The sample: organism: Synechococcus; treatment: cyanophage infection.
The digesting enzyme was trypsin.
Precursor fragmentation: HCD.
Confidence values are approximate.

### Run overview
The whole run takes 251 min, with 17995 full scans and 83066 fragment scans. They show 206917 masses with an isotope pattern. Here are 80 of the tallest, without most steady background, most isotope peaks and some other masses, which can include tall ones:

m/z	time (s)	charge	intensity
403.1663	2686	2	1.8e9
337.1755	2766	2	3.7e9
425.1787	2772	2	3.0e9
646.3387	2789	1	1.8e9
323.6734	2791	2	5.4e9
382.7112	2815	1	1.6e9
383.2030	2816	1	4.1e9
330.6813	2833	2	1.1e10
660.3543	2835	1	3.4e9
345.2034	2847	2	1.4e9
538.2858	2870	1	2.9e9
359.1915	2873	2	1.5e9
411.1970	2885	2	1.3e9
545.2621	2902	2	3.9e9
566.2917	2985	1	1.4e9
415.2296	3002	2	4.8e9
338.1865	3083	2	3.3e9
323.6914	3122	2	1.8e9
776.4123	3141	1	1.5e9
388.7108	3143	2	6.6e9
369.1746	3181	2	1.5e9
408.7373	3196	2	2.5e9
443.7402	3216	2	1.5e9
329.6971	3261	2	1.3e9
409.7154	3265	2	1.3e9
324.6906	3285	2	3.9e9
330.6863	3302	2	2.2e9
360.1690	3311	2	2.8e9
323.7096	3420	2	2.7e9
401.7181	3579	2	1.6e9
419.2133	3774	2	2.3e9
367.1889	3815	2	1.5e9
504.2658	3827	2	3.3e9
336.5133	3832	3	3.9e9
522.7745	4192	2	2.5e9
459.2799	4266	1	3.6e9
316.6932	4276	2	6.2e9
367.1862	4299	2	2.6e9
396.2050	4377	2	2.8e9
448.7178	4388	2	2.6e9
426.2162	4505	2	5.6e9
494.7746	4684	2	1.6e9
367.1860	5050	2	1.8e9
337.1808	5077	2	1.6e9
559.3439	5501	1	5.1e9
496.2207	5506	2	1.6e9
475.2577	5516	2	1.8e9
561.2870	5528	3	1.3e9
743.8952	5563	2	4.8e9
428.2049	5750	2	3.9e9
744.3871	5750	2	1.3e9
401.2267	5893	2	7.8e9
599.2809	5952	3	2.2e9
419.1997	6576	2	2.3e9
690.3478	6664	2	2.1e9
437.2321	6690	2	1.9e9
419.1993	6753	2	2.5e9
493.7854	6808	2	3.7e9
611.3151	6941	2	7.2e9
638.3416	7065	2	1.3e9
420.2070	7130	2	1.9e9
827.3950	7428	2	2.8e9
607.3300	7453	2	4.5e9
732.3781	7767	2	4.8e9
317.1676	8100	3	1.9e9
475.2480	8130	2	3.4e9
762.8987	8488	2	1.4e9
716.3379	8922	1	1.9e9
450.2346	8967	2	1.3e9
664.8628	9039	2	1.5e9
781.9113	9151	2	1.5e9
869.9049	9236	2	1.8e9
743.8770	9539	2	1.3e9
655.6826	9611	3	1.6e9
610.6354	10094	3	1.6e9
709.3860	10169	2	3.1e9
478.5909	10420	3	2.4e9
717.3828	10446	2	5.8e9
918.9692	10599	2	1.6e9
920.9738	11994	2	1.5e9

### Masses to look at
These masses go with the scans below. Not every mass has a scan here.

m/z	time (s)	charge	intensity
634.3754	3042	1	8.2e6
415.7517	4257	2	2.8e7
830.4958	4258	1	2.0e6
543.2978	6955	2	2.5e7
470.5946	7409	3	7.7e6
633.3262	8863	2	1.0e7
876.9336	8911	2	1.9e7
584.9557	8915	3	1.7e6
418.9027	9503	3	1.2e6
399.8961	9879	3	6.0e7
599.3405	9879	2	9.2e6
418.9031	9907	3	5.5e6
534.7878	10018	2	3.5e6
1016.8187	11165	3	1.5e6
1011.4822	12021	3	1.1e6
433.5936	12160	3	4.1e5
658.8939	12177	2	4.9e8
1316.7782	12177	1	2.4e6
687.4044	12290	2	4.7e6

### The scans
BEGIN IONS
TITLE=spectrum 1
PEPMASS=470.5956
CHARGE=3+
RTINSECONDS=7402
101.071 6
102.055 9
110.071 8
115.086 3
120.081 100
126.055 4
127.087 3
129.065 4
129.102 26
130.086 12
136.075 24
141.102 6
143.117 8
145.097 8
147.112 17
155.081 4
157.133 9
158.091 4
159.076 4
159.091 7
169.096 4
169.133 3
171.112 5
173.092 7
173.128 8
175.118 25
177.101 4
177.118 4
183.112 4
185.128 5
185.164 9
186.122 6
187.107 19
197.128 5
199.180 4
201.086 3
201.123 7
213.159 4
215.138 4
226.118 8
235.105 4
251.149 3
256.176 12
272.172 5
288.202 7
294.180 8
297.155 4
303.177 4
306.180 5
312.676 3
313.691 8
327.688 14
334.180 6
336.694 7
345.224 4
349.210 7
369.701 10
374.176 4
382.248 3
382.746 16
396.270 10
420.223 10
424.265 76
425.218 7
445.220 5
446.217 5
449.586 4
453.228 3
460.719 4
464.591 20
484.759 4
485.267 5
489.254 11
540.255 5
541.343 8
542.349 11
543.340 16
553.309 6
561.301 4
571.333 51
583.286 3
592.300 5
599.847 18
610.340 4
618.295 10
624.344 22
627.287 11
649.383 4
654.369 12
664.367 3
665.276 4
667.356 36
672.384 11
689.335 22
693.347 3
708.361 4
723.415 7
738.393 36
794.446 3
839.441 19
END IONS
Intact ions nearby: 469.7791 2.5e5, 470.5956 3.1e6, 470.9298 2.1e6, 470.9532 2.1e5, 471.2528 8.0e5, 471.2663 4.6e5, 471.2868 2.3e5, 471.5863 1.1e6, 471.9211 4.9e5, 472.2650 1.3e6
Proposed sequence: RVPAFTAGK(+57.02)MFK
ID confidence: 0.70
Explained peaks: 147.112 y1, 294.180 y2, 425.218 y3, 610.340 y4, 667.356 y5, 334.180 y5^2, 738.393 y6, 369.701 y6^2, 839.441 y7, 420.223 y7^2, 256.176 b2, 177.118 b3^2, 424.265 b4, 571.333 b5, 672.384 b6, 336.694 b6^2, 129.102 y1-H2O, 130.086 y1-NH3, 297.155 y4-NH3^2, 120.081 b2-NH3^2, 654.369 b6-H2O, 327.688 b6-H2O^2, 396.270 a4, 543.340 a5, 464.591 precursor-H2O^3, 101.071 int. AG-CO, 129.065 int. AG, 141.102 int. PA-CO, 145.097 int. TA-CO, 155.081 int. TA-H2O, 169.096 int. PA, 169.133 int. VP-CO, 173.092 int. TA, 197.128 int. VP, 445.220 int. AGK(+57.02)M

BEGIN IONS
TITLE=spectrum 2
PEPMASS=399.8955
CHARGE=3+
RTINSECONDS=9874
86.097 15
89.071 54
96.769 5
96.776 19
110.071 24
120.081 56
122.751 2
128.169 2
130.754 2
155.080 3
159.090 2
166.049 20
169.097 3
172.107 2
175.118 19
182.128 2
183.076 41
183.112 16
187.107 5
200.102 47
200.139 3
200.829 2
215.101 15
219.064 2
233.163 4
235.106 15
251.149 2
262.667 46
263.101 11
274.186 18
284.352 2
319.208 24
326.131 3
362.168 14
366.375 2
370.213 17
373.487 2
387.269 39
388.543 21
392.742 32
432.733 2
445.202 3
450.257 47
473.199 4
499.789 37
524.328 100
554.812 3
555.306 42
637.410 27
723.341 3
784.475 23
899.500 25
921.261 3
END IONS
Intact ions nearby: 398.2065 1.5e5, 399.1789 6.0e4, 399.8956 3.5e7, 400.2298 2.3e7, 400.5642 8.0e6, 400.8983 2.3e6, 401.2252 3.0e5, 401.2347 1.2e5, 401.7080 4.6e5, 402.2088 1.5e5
Proposed sequence: AQVDFIHLVR
ID confidence: 0.99
Explained peaks: 175.118 y1, 274.186 y2, 387.269 y3, 524.328 y4, 262.667 y4^2, 637.410 y5, 319.208 y5^2, 784.475 y6, 392.742 y6^2, 899.500 y7, 450.257 y7^2, 499.789 y8^2, 200.102 b2, 554.812 y9-H2O^2, 555.306 y9-NH3^2, 183.076 b2-NH3, 172.107 a2, 187.107 int. VD-CO, 215.101 int. VD, 235.106 int. DF-CO, 251.149 int. IH, 263.101 int. DF, 362.168 int. VDF, 86.097 immonium L/I, 110.071 immonium H, 120.081 immonium F

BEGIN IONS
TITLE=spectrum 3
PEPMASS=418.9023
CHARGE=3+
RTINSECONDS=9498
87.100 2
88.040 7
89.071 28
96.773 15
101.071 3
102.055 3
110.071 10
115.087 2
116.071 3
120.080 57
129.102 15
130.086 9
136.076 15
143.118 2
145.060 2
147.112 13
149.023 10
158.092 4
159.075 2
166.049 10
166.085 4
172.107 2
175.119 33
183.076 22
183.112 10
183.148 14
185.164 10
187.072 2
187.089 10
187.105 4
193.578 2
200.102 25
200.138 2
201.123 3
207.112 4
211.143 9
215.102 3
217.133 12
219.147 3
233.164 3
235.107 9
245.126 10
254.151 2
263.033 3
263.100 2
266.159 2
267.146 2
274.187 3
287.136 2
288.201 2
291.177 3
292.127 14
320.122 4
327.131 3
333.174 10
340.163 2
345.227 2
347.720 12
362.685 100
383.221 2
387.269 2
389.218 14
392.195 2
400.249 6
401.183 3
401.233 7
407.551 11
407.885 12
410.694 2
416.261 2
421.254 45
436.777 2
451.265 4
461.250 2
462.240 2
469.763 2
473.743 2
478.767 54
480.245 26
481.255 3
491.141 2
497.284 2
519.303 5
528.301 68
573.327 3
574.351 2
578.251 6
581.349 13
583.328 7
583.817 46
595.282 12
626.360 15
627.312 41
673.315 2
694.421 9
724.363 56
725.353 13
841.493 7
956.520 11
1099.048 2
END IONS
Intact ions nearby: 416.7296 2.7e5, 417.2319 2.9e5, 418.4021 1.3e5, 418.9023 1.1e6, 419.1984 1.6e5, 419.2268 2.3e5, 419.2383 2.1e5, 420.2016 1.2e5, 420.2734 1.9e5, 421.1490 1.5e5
Against scan 2, the neutral mass is about 57.02 Da heavier. Recurring here: scan 2's b2, y1, y2 and y3. Moved by the same mass, divided by the ion's charge: scan 2's y4 to 581.349, y4^2 to 291.177, y5^2 to 347.720, y6 to 841.493, y6^2 to 421.254.
Proposed sequence: AQVDFIH(+57.02)LVR
ID confidence: 0.90
Explained peaks: 175.119 y1, 274.187 y2, 387.269 y3, 581.349 y4, 291.177 y4^2, 347.720 y5^2, 841.493 y6, 421.254 y6^2, 956.520 y7, 478.767 y7^2, 528.301 y8^2, 200.102 b2, 158.092 y1-NH3, 469.763 y7-H2O^2, 583.328 y9-H2O^2, 583.817 y9-NH3^2, 183.076 b2-NH3, 172.107 a2, 88.040 immonium D, 101.071 immonium Q, 110.071 immonium H, 120.080 immonium F

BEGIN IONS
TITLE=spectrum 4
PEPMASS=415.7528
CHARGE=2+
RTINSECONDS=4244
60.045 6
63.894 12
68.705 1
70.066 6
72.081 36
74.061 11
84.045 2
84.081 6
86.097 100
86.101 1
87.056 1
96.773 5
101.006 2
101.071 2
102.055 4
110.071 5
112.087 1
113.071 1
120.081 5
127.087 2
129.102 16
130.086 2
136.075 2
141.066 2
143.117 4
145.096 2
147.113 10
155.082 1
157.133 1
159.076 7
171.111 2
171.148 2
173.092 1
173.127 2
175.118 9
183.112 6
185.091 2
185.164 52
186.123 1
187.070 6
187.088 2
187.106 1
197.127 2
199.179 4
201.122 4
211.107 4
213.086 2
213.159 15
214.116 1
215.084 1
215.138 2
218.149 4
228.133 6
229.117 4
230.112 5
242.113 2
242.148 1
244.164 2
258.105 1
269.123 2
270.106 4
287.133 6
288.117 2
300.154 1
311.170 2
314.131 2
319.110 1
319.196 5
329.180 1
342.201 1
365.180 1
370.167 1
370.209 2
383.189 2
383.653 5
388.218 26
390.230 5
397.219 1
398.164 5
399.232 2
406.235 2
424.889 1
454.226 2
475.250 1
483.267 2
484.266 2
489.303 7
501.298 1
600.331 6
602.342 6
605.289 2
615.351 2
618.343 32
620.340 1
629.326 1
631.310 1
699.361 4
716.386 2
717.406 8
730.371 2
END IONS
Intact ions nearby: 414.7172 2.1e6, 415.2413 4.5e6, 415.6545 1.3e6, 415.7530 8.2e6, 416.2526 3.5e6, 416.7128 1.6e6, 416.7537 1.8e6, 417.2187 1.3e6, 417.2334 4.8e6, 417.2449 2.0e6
Proposed sequence: LVEVATAK
ID confidence: 0.99
Explained peaks: 147.113 y1, 218.149 y2, 319.196 y3, 390.230 y4, 489.303 y5, 618.343 y6, 717.406 y7, 213.159 b2, 342.201 b3, 129.102 y1-H2O, 130.086 y1-NH3, 201.122 y2-NH3, 187.106 y4-NH3^2, 600.331 y6-H2O, 185.164 a2, 143.117 int. VA-CO, 145.096 int. AT-CO, 155.082 int. AT-H2O, 171.111 int. VA, 173.092 int. AT, 211.107 int. VE-H2O, 229.117 int. VE, 300.154 int. EVA, 72.081 immonium V, 74.061 immonium T, 84.045 immonium E-H2O, 84.081 immonium K-NH3, 86.097 immonium L/I, 102.055 immonium E

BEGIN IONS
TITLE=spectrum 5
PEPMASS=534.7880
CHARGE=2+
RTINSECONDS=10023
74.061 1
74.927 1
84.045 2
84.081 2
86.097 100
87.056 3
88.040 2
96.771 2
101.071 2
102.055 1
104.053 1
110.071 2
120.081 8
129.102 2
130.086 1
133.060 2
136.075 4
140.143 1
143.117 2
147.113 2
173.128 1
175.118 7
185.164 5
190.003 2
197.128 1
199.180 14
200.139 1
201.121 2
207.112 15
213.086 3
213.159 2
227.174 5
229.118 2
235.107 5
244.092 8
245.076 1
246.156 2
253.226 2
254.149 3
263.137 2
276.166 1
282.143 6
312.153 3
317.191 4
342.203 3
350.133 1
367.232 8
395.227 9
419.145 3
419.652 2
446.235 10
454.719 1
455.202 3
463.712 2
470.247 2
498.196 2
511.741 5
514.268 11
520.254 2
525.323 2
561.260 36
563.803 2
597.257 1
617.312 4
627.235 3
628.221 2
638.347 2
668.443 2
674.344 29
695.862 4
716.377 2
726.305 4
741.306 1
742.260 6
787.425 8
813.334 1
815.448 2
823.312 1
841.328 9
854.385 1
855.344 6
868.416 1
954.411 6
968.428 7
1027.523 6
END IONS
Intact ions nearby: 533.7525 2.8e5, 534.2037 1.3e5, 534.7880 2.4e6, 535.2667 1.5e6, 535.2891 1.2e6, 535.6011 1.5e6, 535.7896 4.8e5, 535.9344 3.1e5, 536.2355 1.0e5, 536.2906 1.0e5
Proposed sequence: (-17.03)-QAVLLDEAAR
ID confidence: 0.99
Explained peaks: 175.118 y1, 246.156 y2, 317.191 y3, 446.235 y4, 561.260 y5, 674.344 y6, 787.425 y7, 282.143 b3, 395.227 b4, 84.045 a1, 254.149 a3, 367.232 a4, 185.164 int. VL-CO, 199.180 int. LL-CO, 201.121 int. LD-CO, 213.159 int. VL, 227.174 int. LL, 229.118 int. LD, 245.076 int. DE, 342.203 int. LLD, 86.097 immonium L/I, 88.040 immonium D, 101.071 immonium Q, 102.055 immonium E

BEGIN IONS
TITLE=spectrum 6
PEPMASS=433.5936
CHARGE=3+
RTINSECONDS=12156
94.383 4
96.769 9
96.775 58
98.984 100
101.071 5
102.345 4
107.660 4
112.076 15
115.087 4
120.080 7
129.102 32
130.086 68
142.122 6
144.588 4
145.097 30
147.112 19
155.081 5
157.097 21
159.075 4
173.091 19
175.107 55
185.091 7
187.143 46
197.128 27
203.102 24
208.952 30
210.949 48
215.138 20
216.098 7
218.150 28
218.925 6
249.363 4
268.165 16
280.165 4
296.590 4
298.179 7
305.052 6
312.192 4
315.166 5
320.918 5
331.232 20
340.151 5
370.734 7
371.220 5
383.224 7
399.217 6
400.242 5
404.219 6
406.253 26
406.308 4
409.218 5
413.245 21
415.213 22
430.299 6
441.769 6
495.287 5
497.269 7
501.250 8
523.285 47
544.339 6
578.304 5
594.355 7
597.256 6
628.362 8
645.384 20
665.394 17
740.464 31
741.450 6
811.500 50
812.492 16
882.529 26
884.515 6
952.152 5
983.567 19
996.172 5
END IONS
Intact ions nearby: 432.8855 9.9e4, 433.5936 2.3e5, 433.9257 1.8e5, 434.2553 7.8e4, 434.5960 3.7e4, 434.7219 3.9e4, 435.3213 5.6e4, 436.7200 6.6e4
Proposed sequence: no confident match

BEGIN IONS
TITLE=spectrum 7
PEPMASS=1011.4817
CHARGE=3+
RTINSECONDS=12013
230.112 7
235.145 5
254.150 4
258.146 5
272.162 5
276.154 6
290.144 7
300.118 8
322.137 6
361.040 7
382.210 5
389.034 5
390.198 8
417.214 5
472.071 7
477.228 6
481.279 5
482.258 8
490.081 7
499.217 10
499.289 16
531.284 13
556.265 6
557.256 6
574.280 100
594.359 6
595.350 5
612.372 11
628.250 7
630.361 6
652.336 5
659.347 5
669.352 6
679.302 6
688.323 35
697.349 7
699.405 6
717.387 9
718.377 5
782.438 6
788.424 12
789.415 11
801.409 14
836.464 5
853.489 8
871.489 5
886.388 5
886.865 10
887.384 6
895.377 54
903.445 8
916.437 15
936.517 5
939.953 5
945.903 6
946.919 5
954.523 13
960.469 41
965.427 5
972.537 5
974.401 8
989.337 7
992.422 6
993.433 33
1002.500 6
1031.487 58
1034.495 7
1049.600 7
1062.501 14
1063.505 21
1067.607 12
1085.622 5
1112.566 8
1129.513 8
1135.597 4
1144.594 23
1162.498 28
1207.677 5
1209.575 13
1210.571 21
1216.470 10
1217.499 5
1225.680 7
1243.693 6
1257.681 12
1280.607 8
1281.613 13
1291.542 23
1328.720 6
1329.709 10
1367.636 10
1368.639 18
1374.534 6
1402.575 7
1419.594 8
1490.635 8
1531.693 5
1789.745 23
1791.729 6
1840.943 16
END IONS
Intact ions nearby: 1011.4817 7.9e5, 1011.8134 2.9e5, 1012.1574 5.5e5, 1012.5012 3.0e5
Proposed sequence: GLTQVLSTATLGTPSDAQEMDDLNPSNEK
ID confidence: 0.99
Explained peaks: 276.154 y2, 390.198 y3, 477.228 y4, 574.280 y5, 688.323 y6, 801.409 y7, 916.437 y8, 1162.498 y10, 1291.542 y11, 1419.594 y12, 1490.635 y13, 1789.745 y16, 895.377 y16^2, 945.903 y17^2, 974.401 y18^2, 272.162 b3, 499.289 b5, 612.372 b6, 699.405 b7, 871.489 b9, 972.537 b10, 1085.622 b11, 1243.693 b13, 258.146 y2-H2O, 230.112 y4-H2O^2, 556.265 y5-H2O, 557.256 y5-NH3, 1402.575 y12-NH3, 886.388 y16-H2O^2, 886.865 y16-NH3^2, 965.427 y18-H2O^2, 254.150 b3-H2O, 382.210 b4-H2O, 481.279 b5-H2O, 482.258 b5-NH3, 594.359 b6-H2O, 595.350 b6-NH3, 782.438 b8-H2O, 853.489 b9-H2O, 954.523 b10-H2O, 1067.607 b11-H2O, 1225.680 b13-H2O, 300.118 int. PSD, 499.217 int. PSDAQ

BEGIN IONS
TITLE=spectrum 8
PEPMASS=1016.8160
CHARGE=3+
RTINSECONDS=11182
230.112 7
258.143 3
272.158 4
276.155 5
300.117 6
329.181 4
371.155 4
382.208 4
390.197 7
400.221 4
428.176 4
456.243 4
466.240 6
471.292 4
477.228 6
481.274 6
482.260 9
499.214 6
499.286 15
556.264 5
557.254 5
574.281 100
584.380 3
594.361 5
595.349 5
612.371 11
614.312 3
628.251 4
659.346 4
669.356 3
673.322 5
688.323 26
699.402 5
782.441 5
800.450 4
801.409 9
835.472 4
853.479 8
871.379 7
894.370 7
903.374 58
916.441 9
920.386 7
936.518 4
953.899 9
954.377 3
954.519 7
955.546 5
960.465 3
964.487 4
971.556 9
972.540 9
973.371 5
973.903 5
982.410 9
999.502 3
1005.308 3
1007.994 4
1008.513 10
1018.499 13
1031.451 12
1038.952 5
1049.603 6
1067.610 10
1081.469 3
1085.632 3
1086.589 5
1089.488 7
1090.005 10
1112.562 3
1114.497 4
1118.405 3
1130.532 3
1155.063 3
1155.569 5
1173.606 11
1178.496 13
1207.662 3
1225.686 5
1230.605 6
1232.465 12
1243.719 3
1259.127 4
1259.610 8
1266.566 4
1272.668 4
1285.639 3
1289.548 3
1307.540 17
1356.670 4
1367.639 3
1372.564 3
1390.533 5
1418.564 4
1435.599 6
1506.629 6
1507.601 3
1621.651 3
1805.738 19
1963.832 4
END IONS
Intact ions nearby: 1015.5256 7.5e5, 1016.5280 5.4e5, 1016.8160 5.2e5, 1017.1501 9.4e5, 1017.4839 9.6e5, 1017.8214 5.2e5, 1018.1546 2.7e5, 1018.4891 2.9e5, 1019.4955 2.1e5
Relative to scan 7, the neutral mass is about 16.00 Da heavier. Shared peaks include scan 7's b10, y2, y3, y4, y5, y6, y7 and y8. Moved by the same mass: scan 7's y10 to 1178.496, y11 to 1307.540, y12 to 1435.599, y13 to 1506.629, y16 to 1805.738.
Proposed sequence: GLTQVLSTATLGTPSDAQEM(+15.99)DDLNPSNEK
ID confidence: 0.99
Explained peaks: 276.155 y2, 390.197 y3, 477.228 y4, 574.281 y5, 688.323 y6, 801.409 y7, 916.441 y8, 1031.451 y9, 1178.496 y10, 1307.540 y11, 1435.599 y12, 1506.629 y13, 1621.651 y14, 1805.738 y16, 903.374 y16^2, 953.899 y17^2, 1963.832 y18, 982.410 y18^2, 1038.952 y19^2, 272.158 b3, 400.221 b4, 499.286 b5, 612.371 b6, 699.402 b7, 800.450 b8, 972.540 b10, 258.143 y2-H2O, 230.112 y4-H2O^2, 557.254 y5-NH3, 1114.497 y10-CH4SO, 1418.564 y12-NH3, 871.379 y16-CH4SO^2, 894.370 y16-H2O^2, 973.903 y18-NH3^2, 1266.566 y24-H2O^2, 382.208 b4-H2O, 481.274 b5-H2O, 482.260 b5-NH3, 594.361 b6-H2O, 595.349 b6-NH3, 782.441 b8-H2O, 853.479 b9-H2O, 954.519 b10-H2O, 1067.610 b11-H2O, 1225.686 b13-H2O, 471.292 a5, 300.117 int. PSD, 329.181 int. TQV, 371.155 int. PSDA, 428.176 int. PSNE, 499.214 int. PSDAQ

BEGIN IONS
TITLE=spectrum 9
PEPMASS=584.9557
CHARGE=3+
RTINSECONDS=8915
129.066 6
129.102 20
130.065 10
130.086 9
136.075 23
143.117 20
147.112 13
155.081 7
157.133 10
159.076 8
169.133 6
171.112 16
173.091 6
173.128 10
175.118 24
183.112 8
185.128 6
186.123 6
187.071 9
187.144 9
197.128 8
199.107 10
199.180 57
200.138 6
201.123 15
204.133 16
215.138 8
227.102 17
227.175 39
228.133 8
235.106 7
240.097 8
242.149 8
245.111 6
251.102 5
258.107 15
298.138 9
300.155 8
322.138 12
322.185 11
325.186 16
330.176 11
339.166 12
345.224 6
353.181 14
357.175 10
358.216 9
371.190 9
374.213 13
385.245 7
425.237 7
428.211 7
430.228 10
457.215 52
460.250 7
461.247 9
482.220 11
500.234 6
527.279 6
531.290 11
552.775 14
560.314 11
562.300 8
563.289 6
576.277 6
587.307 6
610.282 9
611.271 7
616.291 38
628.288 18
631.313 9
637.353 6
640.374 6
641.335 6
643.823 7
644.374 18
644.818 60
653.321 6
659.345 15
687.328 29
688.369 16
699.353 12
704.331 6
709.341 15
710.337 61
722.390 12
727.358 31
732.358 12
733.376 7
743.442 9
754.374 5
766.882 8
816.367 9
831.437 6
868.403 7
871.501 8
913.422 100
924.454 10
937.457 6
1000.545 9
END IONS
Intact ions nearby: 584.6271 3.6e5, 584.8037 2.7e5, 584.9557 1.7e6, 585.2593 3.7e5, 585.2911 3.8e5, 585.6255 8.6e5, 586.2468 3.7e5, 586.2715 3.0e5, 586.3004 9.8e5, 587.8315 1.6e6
Proposed sequence: EAGIEQVIPEAPEQDK
ID confidence: 0.90
Explained peaks: 147.112 y1, 616.291 y5, 687.328 y6, 816.367 y7, 913.422 y8, 457.215 y8^2, 563.289 y10^2, 258.107 b3, 371.190 b4, 500.234 b5, 628.288 b6, 727.358 b7, 129.102 y1-H2O, 130.086 y1-NH3, 245.111 y2-NH3, 240.097 b3-H2O, 353.181 b4-H2O, 482.220 b5-H2O, 610.282 b6-H2O, 709.341 b7-H2O, 710.337 b7-NH3, 173.091 a2, 242.149 int. AGI, 298.138 int. PEA, 300.155 int. GIE, 339.166 int. EQV-H2O, 357.175 int. EQV, 428.211 int. GIEQ

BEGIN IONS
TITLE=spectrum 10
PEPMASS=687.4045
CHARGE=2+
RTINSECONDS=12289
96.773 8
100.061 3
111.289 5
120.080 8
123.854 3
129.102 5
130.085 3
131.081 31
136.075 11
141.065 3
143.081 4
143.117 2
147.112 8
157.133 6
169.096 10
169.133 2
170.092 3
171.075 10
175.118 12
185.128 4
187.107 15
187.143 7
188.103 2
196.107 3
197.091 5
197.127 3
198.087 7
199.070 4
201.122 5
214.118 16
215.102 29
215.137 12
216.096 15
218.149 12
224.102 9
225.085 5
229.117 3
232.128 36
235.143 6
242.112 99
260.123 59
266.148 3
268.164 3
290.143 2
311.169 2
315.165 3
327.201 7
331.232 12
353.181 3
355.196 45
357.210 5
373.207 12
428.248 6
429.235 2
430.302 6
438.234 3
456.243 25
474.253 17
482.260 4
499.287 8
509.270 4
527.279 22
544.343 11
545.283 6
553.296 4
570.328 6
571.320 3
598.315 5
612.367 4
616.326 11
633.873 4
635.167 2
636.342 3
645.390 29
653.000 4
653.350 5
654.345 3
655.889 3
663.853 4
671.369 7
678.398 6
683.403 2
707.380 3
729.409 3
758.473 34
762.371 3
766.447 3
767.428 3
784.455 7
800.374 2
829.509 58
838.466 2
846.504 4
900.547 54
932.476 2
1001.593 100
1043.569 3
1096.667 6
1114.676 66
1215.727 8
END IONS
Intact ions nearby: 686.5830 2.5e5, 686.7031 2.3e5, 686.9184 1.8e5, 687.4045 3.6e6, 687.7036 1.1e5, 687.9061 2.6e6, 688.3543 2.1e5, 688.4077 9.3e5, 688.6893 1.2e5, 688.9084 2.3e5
Proposed sequence: (+57.02)-TTLTAAITNVLAK
ID confidence: 0.85
Explained peaks: 147.112 y1, 218.149 y2, 331.232 y3, 430.302 y4, 544.343 y5, 645.390 y6, 758.473 y7, 829.509 y8, 900.547 y9, 1001.593 y10, 1114.676 y11, 1215.727 y12, 260.123 b2, 373.207 b3, 474.253 b4, 616.326 b6, 729.409 b7, 1043.569 b10, 129.102 y1-H2O, 130.085 y1-NH3, 201.122 y2-NH3, 1096.667 y11-H2O, 242.112 b2-H2O, 355.196 b3-H2O, 456.243 b4-H2O, 527.279 b5-H2O, 598.315 b6-H2O, 131.081 a1, 232.128 a2, 678.398 precursor-H2O^2, 143.081 int. AA, 157.133 int. AI-CO, 185.128 int. AI, 187.143 int. TL-CO, 188.103 int. TN-CO, 197.127 int. TL-H2O, 198.087 int. TN-H2O, 214.118 int. NV, 215.137 int. TL, 216.096 int. TN, 315.165 int. TNV, 327.201 int. NVL, 357.210 int. LTAA, 428.248 int. ITNV

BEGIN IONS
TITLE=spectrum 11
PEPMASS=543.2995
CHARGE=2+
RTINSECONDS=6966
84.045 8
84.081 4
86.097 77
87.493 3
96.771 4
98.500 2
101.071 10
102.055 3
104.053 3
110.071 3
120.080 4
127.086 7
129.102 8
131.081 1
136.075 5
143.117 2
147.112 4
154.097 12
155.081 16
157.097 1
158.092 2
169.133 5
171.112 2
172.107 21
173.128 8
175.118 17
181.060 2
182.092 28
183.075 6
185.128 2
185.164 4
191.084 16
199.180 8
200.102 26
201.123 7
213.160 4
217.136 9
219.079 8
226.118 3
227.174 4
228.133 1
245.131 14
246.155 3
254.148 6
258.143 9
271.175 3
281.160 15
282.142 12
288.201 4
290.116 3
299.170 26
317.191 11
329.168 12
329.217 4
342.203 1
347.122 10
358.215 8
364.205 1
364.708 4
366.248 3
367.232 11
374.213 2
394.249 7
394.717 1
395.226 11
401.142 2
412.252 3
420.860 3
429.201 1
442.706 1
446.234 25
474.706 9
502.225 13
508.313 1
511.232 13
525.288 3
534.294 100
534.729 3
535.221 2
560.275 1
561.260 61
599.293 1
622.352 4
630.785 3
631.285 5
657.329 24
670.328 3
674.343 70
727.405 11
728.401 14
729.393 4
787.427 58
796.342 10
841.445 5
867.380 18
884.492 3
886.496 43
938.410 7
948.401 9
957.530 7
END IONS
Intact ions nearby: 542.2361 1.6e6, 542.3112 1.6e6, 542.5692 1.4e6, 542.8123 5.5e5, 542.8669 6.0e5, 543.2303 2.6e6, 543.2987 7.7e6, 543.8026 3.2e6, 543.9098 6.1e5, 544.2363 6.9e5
Relative to scan 5, this peptide measures about 17.02 Da heavier. Shared peaks include that scan's y1, y2, y3, y4, y5, y6 and y7. Moved by the same mass: that scan's b3 to 299.170, b4 to 412.252.
Proposed sequence: QAVLLDEAAR
ID confidence: 0.99
Explained peaks: 175.118 y1, 246.155 y2, 317.191 y3, 446.234 y4, 561.260 y5, 674.343 y6, 787.427 y7, 886.496 y8, 957.530 y9, 200.102 b2, 299.170 b3, 412.252 b4, 158.092 y1-NH3, 182.092 b2-H2O, 183.075 b2-NH3, 281.160 b3-H2O, 282.142 b3-NH3, 395.226 b4-NH3, 508.313 b5-NH3, 622.352 b6-H2O, 101.071 a1, 172.107 a2, 271.175 a3, 534.294 precursor-H2O^2, 143.117 int. AV-CO, 171.112 int. AV, 185.164 int. VL-CO, 199.180 int. LL-CO, 213.160 int. VL, 227.174 int. LL, 342.203 int. LLD, 84.045 immonium E-H2O, 86.097 immonium L/I, 102.055 immonium E

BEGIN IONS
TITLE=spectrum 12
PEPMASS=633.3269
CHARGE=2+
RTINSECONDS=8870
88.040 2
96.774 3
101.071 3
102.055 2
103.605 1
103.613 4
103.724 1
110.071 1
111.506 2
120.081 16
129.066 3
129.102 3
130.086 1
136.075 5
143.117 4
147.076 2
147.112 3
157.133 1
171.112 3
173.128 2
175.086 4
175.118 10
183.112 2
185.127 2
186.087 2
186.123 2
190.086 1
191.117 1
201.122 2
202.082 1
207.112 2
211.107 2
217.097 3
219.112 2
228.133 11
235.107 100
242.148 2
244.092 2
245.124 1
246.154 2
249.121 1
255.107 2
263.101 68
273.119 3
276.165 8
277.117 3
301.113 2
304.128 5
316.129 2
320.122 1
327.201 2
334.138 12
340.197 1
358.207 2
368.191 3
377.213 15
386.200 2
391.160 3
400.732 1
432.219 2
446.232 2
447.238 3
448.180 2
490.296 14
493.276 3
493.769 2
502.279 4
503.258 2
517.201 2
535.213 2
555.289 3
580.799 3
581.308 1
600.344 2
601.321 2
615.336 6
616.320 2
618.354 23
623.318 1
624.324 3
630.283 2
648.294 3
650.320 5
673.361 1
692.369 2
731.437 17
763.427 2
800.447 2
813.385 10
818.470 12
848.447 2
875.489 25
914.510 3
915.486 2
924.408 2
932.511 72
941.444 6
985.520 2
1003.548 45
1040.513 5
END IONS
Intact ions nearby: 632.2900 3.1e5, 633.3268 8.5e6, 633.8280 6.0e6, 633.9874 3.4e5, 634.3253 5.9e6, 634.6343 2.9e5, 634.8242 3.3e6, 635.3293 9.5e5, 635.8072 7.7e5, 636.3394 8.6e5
Proposed sequence: DFAGGSLQLTTR
ID confidence: 0.99
Explained peaks: 175.118 y1, 276.165 y2, 377.213 y3, 490.296 y4, 618.354 y5, 731.437 y6, 818.470 y7, 875.489 y8, 932.511 y9, 1003.548 y10, 502.279 y10^2, 263.101 b2, 334.138 b3, 391.160 b4, 448.180 b5, 535.213 b6, 648.294 b7, 600.344 y5-H2O, 400.732 y7-H2O^2, 914.510 y9-H2O, 915.486 y9-NH3, 493.276 y10-H2O^2, 493.769 y10-NH3^2, 316.129 b3-H2O, 517.201 b6-H2O, 630.283 b7-H2O, 88.040 a1, 235.107 a2, 624.324 precursor-H2O^2, 129.066 int. AG, 173.128 int. SL-CO, 183.112 int. SL-H2O, 186.087 int. AGG, 191.117 int. FA-CO, 201.122 int. SL, 202.082 int. GGS, 219.112 int. FA, 242.148 int. LQ, 273.119 int. AGGS, 386.200 int. GSLQ, 101.071 immonium Q, 120.081 immonium F

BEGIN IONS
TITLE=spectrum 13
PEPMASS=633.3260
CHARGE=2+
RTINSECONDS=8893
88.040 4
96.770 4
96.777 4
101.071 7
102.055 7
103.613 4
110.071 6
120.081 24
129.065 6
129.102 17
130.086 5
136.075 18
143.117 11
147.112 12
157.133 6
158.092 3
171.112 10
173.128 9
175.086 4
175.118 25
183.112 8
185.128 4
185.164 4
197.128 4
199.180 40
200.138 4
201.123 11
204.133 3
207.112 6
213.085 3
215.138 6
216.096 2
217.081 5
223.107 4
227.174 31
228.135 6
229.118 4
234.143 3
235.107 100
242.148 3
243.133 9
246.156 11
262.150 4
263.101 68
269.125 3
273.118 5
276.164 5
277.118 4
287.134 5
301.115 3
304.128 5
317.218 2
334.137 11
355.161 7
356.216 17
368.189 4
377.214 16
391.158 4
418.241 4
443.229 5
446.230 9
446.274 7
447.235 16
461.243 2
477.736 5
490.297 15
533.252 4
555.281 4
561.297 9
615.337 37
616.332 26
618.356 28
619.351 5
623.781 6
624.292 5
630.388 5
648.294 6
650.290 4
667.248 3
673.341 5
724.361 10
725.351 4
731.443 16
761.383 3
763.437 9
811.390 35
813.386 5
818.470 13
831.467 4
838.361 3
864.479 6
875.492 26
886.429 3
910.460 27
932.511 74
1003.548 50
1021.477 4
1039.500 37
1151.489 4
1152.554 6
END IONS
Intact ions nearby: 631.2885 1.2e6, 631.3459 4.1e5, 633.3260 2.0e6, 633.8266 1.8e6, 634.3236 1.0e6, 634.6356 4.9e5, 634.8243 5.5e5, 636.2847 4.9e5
Same precursor as scan 12 and at about the same time. The peaks in common include that scan's y3, y4, y5, y6, y7, y8, y9 and y10.
Proposed sequence: DFAGGSLQLTTR
ID confidence: 0.99
Explained peaks: 175.118 y1, 276.164 y2, 377.214 y3, 490.297 y4, 618.356 y5, 731.443 y6, 818.470 y7, 875.492 y8, 932.511 y9, 1003.548 y10, 263.101 b2, 334.137 b3, 391.158 b4, 648.294 b7, 158.092 y1-NH3, 88.040 a1, 235.107 a2, 129.065 int. AG, 173.128 int. SL-CO, 183.112 int. SL-H2O, 197.128 int. LT-H2O, 201.123 int. SL, 215.138 int. LT, 242.148 int. LQ, 273.118 int. AGGS, 101.071 immonium Q, 120.081 immonium F

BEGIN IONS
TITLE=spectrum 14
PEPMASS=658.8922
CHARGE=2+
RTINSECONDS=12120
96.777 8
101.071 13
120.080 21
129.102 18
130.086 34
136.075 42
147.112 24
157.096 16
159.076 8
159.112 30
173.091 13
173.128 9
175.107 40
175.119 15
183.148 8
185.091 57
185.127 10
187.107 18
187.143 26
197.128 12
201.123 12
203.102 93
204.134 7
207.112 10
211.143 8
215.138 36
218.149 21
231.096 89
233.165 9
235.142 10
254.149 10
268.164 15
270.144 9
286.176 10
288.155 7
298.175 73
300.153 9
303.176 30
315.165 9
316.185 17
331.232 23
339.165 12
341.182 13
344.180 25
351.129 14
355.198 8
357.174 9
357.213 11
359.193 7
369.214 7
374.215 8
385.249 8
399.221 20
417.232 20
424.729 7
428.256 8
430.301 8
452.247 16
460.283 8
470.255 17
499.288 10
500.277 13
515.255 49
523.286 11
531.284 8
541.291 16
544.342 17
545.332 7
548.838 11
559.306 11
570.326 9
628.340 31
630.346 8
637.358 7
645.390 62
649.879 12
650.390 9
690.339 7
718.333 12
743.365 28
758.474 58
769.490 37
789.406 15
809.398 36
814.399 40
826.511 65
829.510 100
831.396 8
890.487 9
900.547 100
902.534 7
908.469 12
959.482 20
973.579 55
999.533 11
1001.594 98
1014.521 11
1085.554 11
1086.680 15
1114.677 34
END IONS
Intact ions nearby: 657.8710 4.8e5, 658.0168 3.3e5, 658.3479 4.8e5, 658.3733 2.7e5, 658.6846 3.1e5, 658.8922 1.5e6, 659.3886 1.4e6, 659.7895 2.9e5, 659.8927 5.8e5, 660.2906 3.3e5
Relative to scan 10, this peptide measures about 57.02 Da lighter. Shared peaks include scan 10's y4, y5, y6, y7, y8, y9, y10 and y11. Moved by the same mass: scan 10's b2 to 203.102, b3 to 316.185, b4 to 417.232, b6 to 559.306.
Proposed sequence: TTLTAAITNVLAK
ID confidence: 0.99
Explained peaks: 147.112 y1, 218.149 y2, 331.232 y3, 430.301 y4, 544.342 y5, 645.390 y6, 758.474 y7, 829.510 y8, 900.547 y9, 1001.594 y10, 1114.677 y11, 203.102 b2, 316.185 b3, 417.232 b4, 559.306 b6, 129.102 y1-H2O, 130.086 y1-NH3, 201.123 y2-NH3, 548.838 y11-H2O^2, 185.091 b2-H2O, 298.175 b3-H2O, 399.221 b4-H2O, 470.255 b5-H2O, 541.291 b6-H2O, 175.107 a2, 649.879 precursor-H2O^2, 173.091 int. TA, 185.127 int. AI, 187.143 int. TL-CO, 197.128 int. TL-H2O, 215.138 int. TL, 268.164 int. LTA-H2O, 286.176 int. LTA, 315.165 int. TNV, 357.213 int. LTAA

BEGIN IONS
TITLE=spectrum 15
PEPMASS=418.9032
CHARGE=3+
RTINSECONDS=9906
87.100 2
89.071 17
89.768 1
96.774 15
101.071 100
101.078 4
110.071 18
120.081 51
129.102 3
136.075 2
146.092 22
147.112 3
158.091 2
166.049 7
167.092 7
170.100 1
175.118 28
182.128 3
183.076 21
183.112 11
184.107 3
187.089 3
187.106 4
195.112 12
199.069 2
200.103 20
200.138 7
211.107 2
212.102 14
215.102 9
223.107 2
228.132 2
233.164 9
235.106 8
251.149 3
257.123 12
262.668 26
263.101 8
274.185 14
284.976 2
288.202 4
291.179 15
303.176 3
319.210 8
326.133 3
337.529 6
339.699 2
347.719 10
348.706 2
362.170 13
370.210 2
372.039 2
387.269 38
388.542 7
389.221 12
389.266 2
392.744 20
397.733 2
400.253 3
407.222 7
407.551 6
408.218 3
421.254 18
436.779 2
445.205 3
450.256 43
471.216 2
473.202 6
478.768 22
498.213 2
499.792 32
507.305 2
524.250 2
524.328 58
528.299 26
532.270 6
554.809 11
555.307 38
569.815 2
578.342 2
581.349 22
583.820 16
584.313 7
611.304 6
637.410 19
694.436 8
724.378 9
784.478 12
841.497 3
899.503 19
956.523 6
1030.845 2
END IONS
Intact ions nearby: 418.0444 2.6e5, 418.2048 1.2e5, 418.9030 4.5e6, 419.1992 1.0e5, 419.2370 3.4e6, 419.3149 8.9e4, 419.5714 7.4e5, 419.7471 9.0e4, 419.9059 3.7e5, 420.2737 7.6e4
Proposed sequence: (+57.02)-AQVDFIHLVR
ID confidence: 0.45
Other contenders: AQVD(+57.02)FIHLVR - 0.25
Positional isomers that this scan does not fully resolve.
Explained peaks for the leading candidate: 175.118 y1, 274.185 y2, 387.269 y3, 524.328 y4, 262.668 y4^2, 637.410 y5, 319.210 y5^2, 784.478 y6, 392.744 y6^2, 899.503 y7, 450.256 y7^2, 499.792 y8^2, 257.123 b2, 471.216 b4, 158.091 y1-NH3, 507.305 y4-NH3, 554.809 y9-H2O^2, 555.307 y9-NH3^2, 101.071 a1, 187.106 int. VD-CO, 200.138 int. QV-CO, 215.102 int. VD, 228.132 int. QV, 235.106 int. DF-CO, 251.149 int. IH, 263.101 int. DF, 362.170 int. VDF, 110.071 immonium H, 120.081 immonium F

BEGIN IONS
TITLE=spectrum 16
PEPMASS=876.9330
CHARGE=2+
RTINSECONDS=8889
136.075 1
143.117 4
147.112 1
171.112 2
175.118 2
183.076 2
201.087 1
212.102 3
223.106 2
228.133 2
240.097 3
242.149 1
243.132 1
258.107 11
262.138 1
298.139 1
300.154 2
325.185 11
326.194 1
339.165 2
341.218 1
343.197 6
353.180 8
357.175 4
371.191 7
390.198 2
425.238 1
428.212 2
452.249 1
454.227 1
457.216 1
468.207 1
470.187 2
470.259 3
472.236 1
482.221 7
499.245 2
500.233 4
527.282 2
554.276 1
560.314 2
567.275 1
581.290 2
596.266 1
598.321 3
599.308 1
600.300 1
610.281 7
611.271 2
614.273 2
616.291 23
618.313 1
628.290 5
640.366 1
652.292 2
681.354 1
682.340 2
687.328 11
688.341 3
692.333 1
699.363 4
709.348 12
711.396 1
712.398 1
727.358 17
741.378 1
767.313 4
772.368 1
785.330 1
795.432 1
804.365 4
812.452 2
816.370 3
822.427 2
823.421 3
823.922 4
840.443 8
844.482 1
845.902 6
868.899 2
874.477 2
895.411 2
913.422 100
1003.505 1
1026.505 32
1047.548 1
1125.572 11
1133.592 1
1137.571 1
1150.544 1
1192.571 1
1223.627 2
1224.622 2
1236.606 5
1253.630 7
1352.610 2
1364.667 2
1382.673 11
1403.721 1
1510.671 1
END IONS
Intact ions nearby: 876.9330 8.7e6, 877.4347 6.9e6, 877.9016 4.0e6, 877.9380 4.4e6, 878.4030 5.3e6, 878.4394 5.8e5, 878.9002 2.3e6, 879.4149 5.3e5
The same neutral mass as scan 9, at another charge and at about the same time. The peaks in common include that scan's b6, b7, y1, y5, y6, y7, y8 and y8^2.
Proposed sequence: EAGIEQVIPEAPEQDK
ID confidence: 0.99
Explained peaks: 147.112 y1, 262.138 y2, 390.198 y3, 616.291 y5, 687.328 y6, 816.370 y7, 913.422 y8, 457.216 y8^2, 1026.505 y9, 1125.572 y10, 1253.630 y11, 1382.673 y12, 201.087 b2, 258.107 b3, 371.191 b4, 500.233 b5, 628.290 b6, 727.358 b7, 840.443 b8, 1137.571 b11, 895.411 y8-H2O, 1236.606 y11-NH3, 618.313 y11-H2O^2, 1364.667 y12-H2O, 183.076 b2-H2O, 240.097 b3-H2O, 353.180 b4-H2O, 482.221 b5-H2O, 610.281 b6-H2O, 709.348 b7-H2O, 822.427 b8-H2O, 823.421 b8-NH3, 343.197 a4, 472.236 a5, 600.300 a6, 699.363 a7, 812.452 a8, 143.117 int. GI-CO, 171.112 int. GI, 228.133 int. QV, 242.149 int. AGI, 243.132 int. IE, 298.139 int. PEA, 300.154 int. GIE, 339.165 int. EQV-H2O, 341.218 int. QVI, 357.175 int. EQV, 428.212 int. GIEQ, 470.187 int. PEQD, 470.259 int. IEQV, 652.292 int. PEAPEQ
Another precursor seems to contribute: FPSASDM(+15.99)ESVQGSIQR, 2+, precursor 877.90. Ions: 175.118 y1, 560.314 y5, 1003.505 y9, 1150.544 y10, 1352.610 y12, 1510.671 y14

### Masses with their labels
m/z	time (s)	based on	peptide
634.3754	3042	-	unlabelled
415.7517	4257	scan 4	LVEVATAK
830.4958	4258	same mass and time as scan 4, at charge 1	LVEVATAK
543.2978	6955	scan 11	QAVLLDEAAR
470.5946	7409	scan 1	RVPAFTAGK(+57.02)MFK (uncertain)
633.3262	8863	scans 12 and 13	DFAGGSLQLTTR
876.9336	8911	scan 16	EAGIEQVIPEAPEQDK
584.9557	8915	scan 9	EAGIEQVIPEAPEQDK
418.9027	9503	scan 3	AQVDFIH(+57.02)LVR
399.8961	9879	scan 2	AQVDFIHLVR
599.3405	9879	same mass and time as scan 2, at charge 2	AQVDFIHLVR
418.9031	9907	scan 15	(+57.02)-AQVDFIHLVR (only a guess)
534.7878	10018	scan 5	(-17.03)-QAVLLDEAAR
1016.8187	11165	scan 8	GLTQVLSTATLGTPSDAQEM(+15.99)DDLNPSNEK
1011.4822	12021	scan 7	GLTQVLSTATLGTPSDAQEMDDLNPSNEK
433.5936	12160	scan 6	unlabelled
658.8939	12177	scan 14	TTLTAAITNVLAK
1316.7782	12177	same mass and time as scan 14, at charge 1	TTLTAAITNVLAK
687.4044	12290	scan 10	(+57.02)-TTLTAAITNVLAK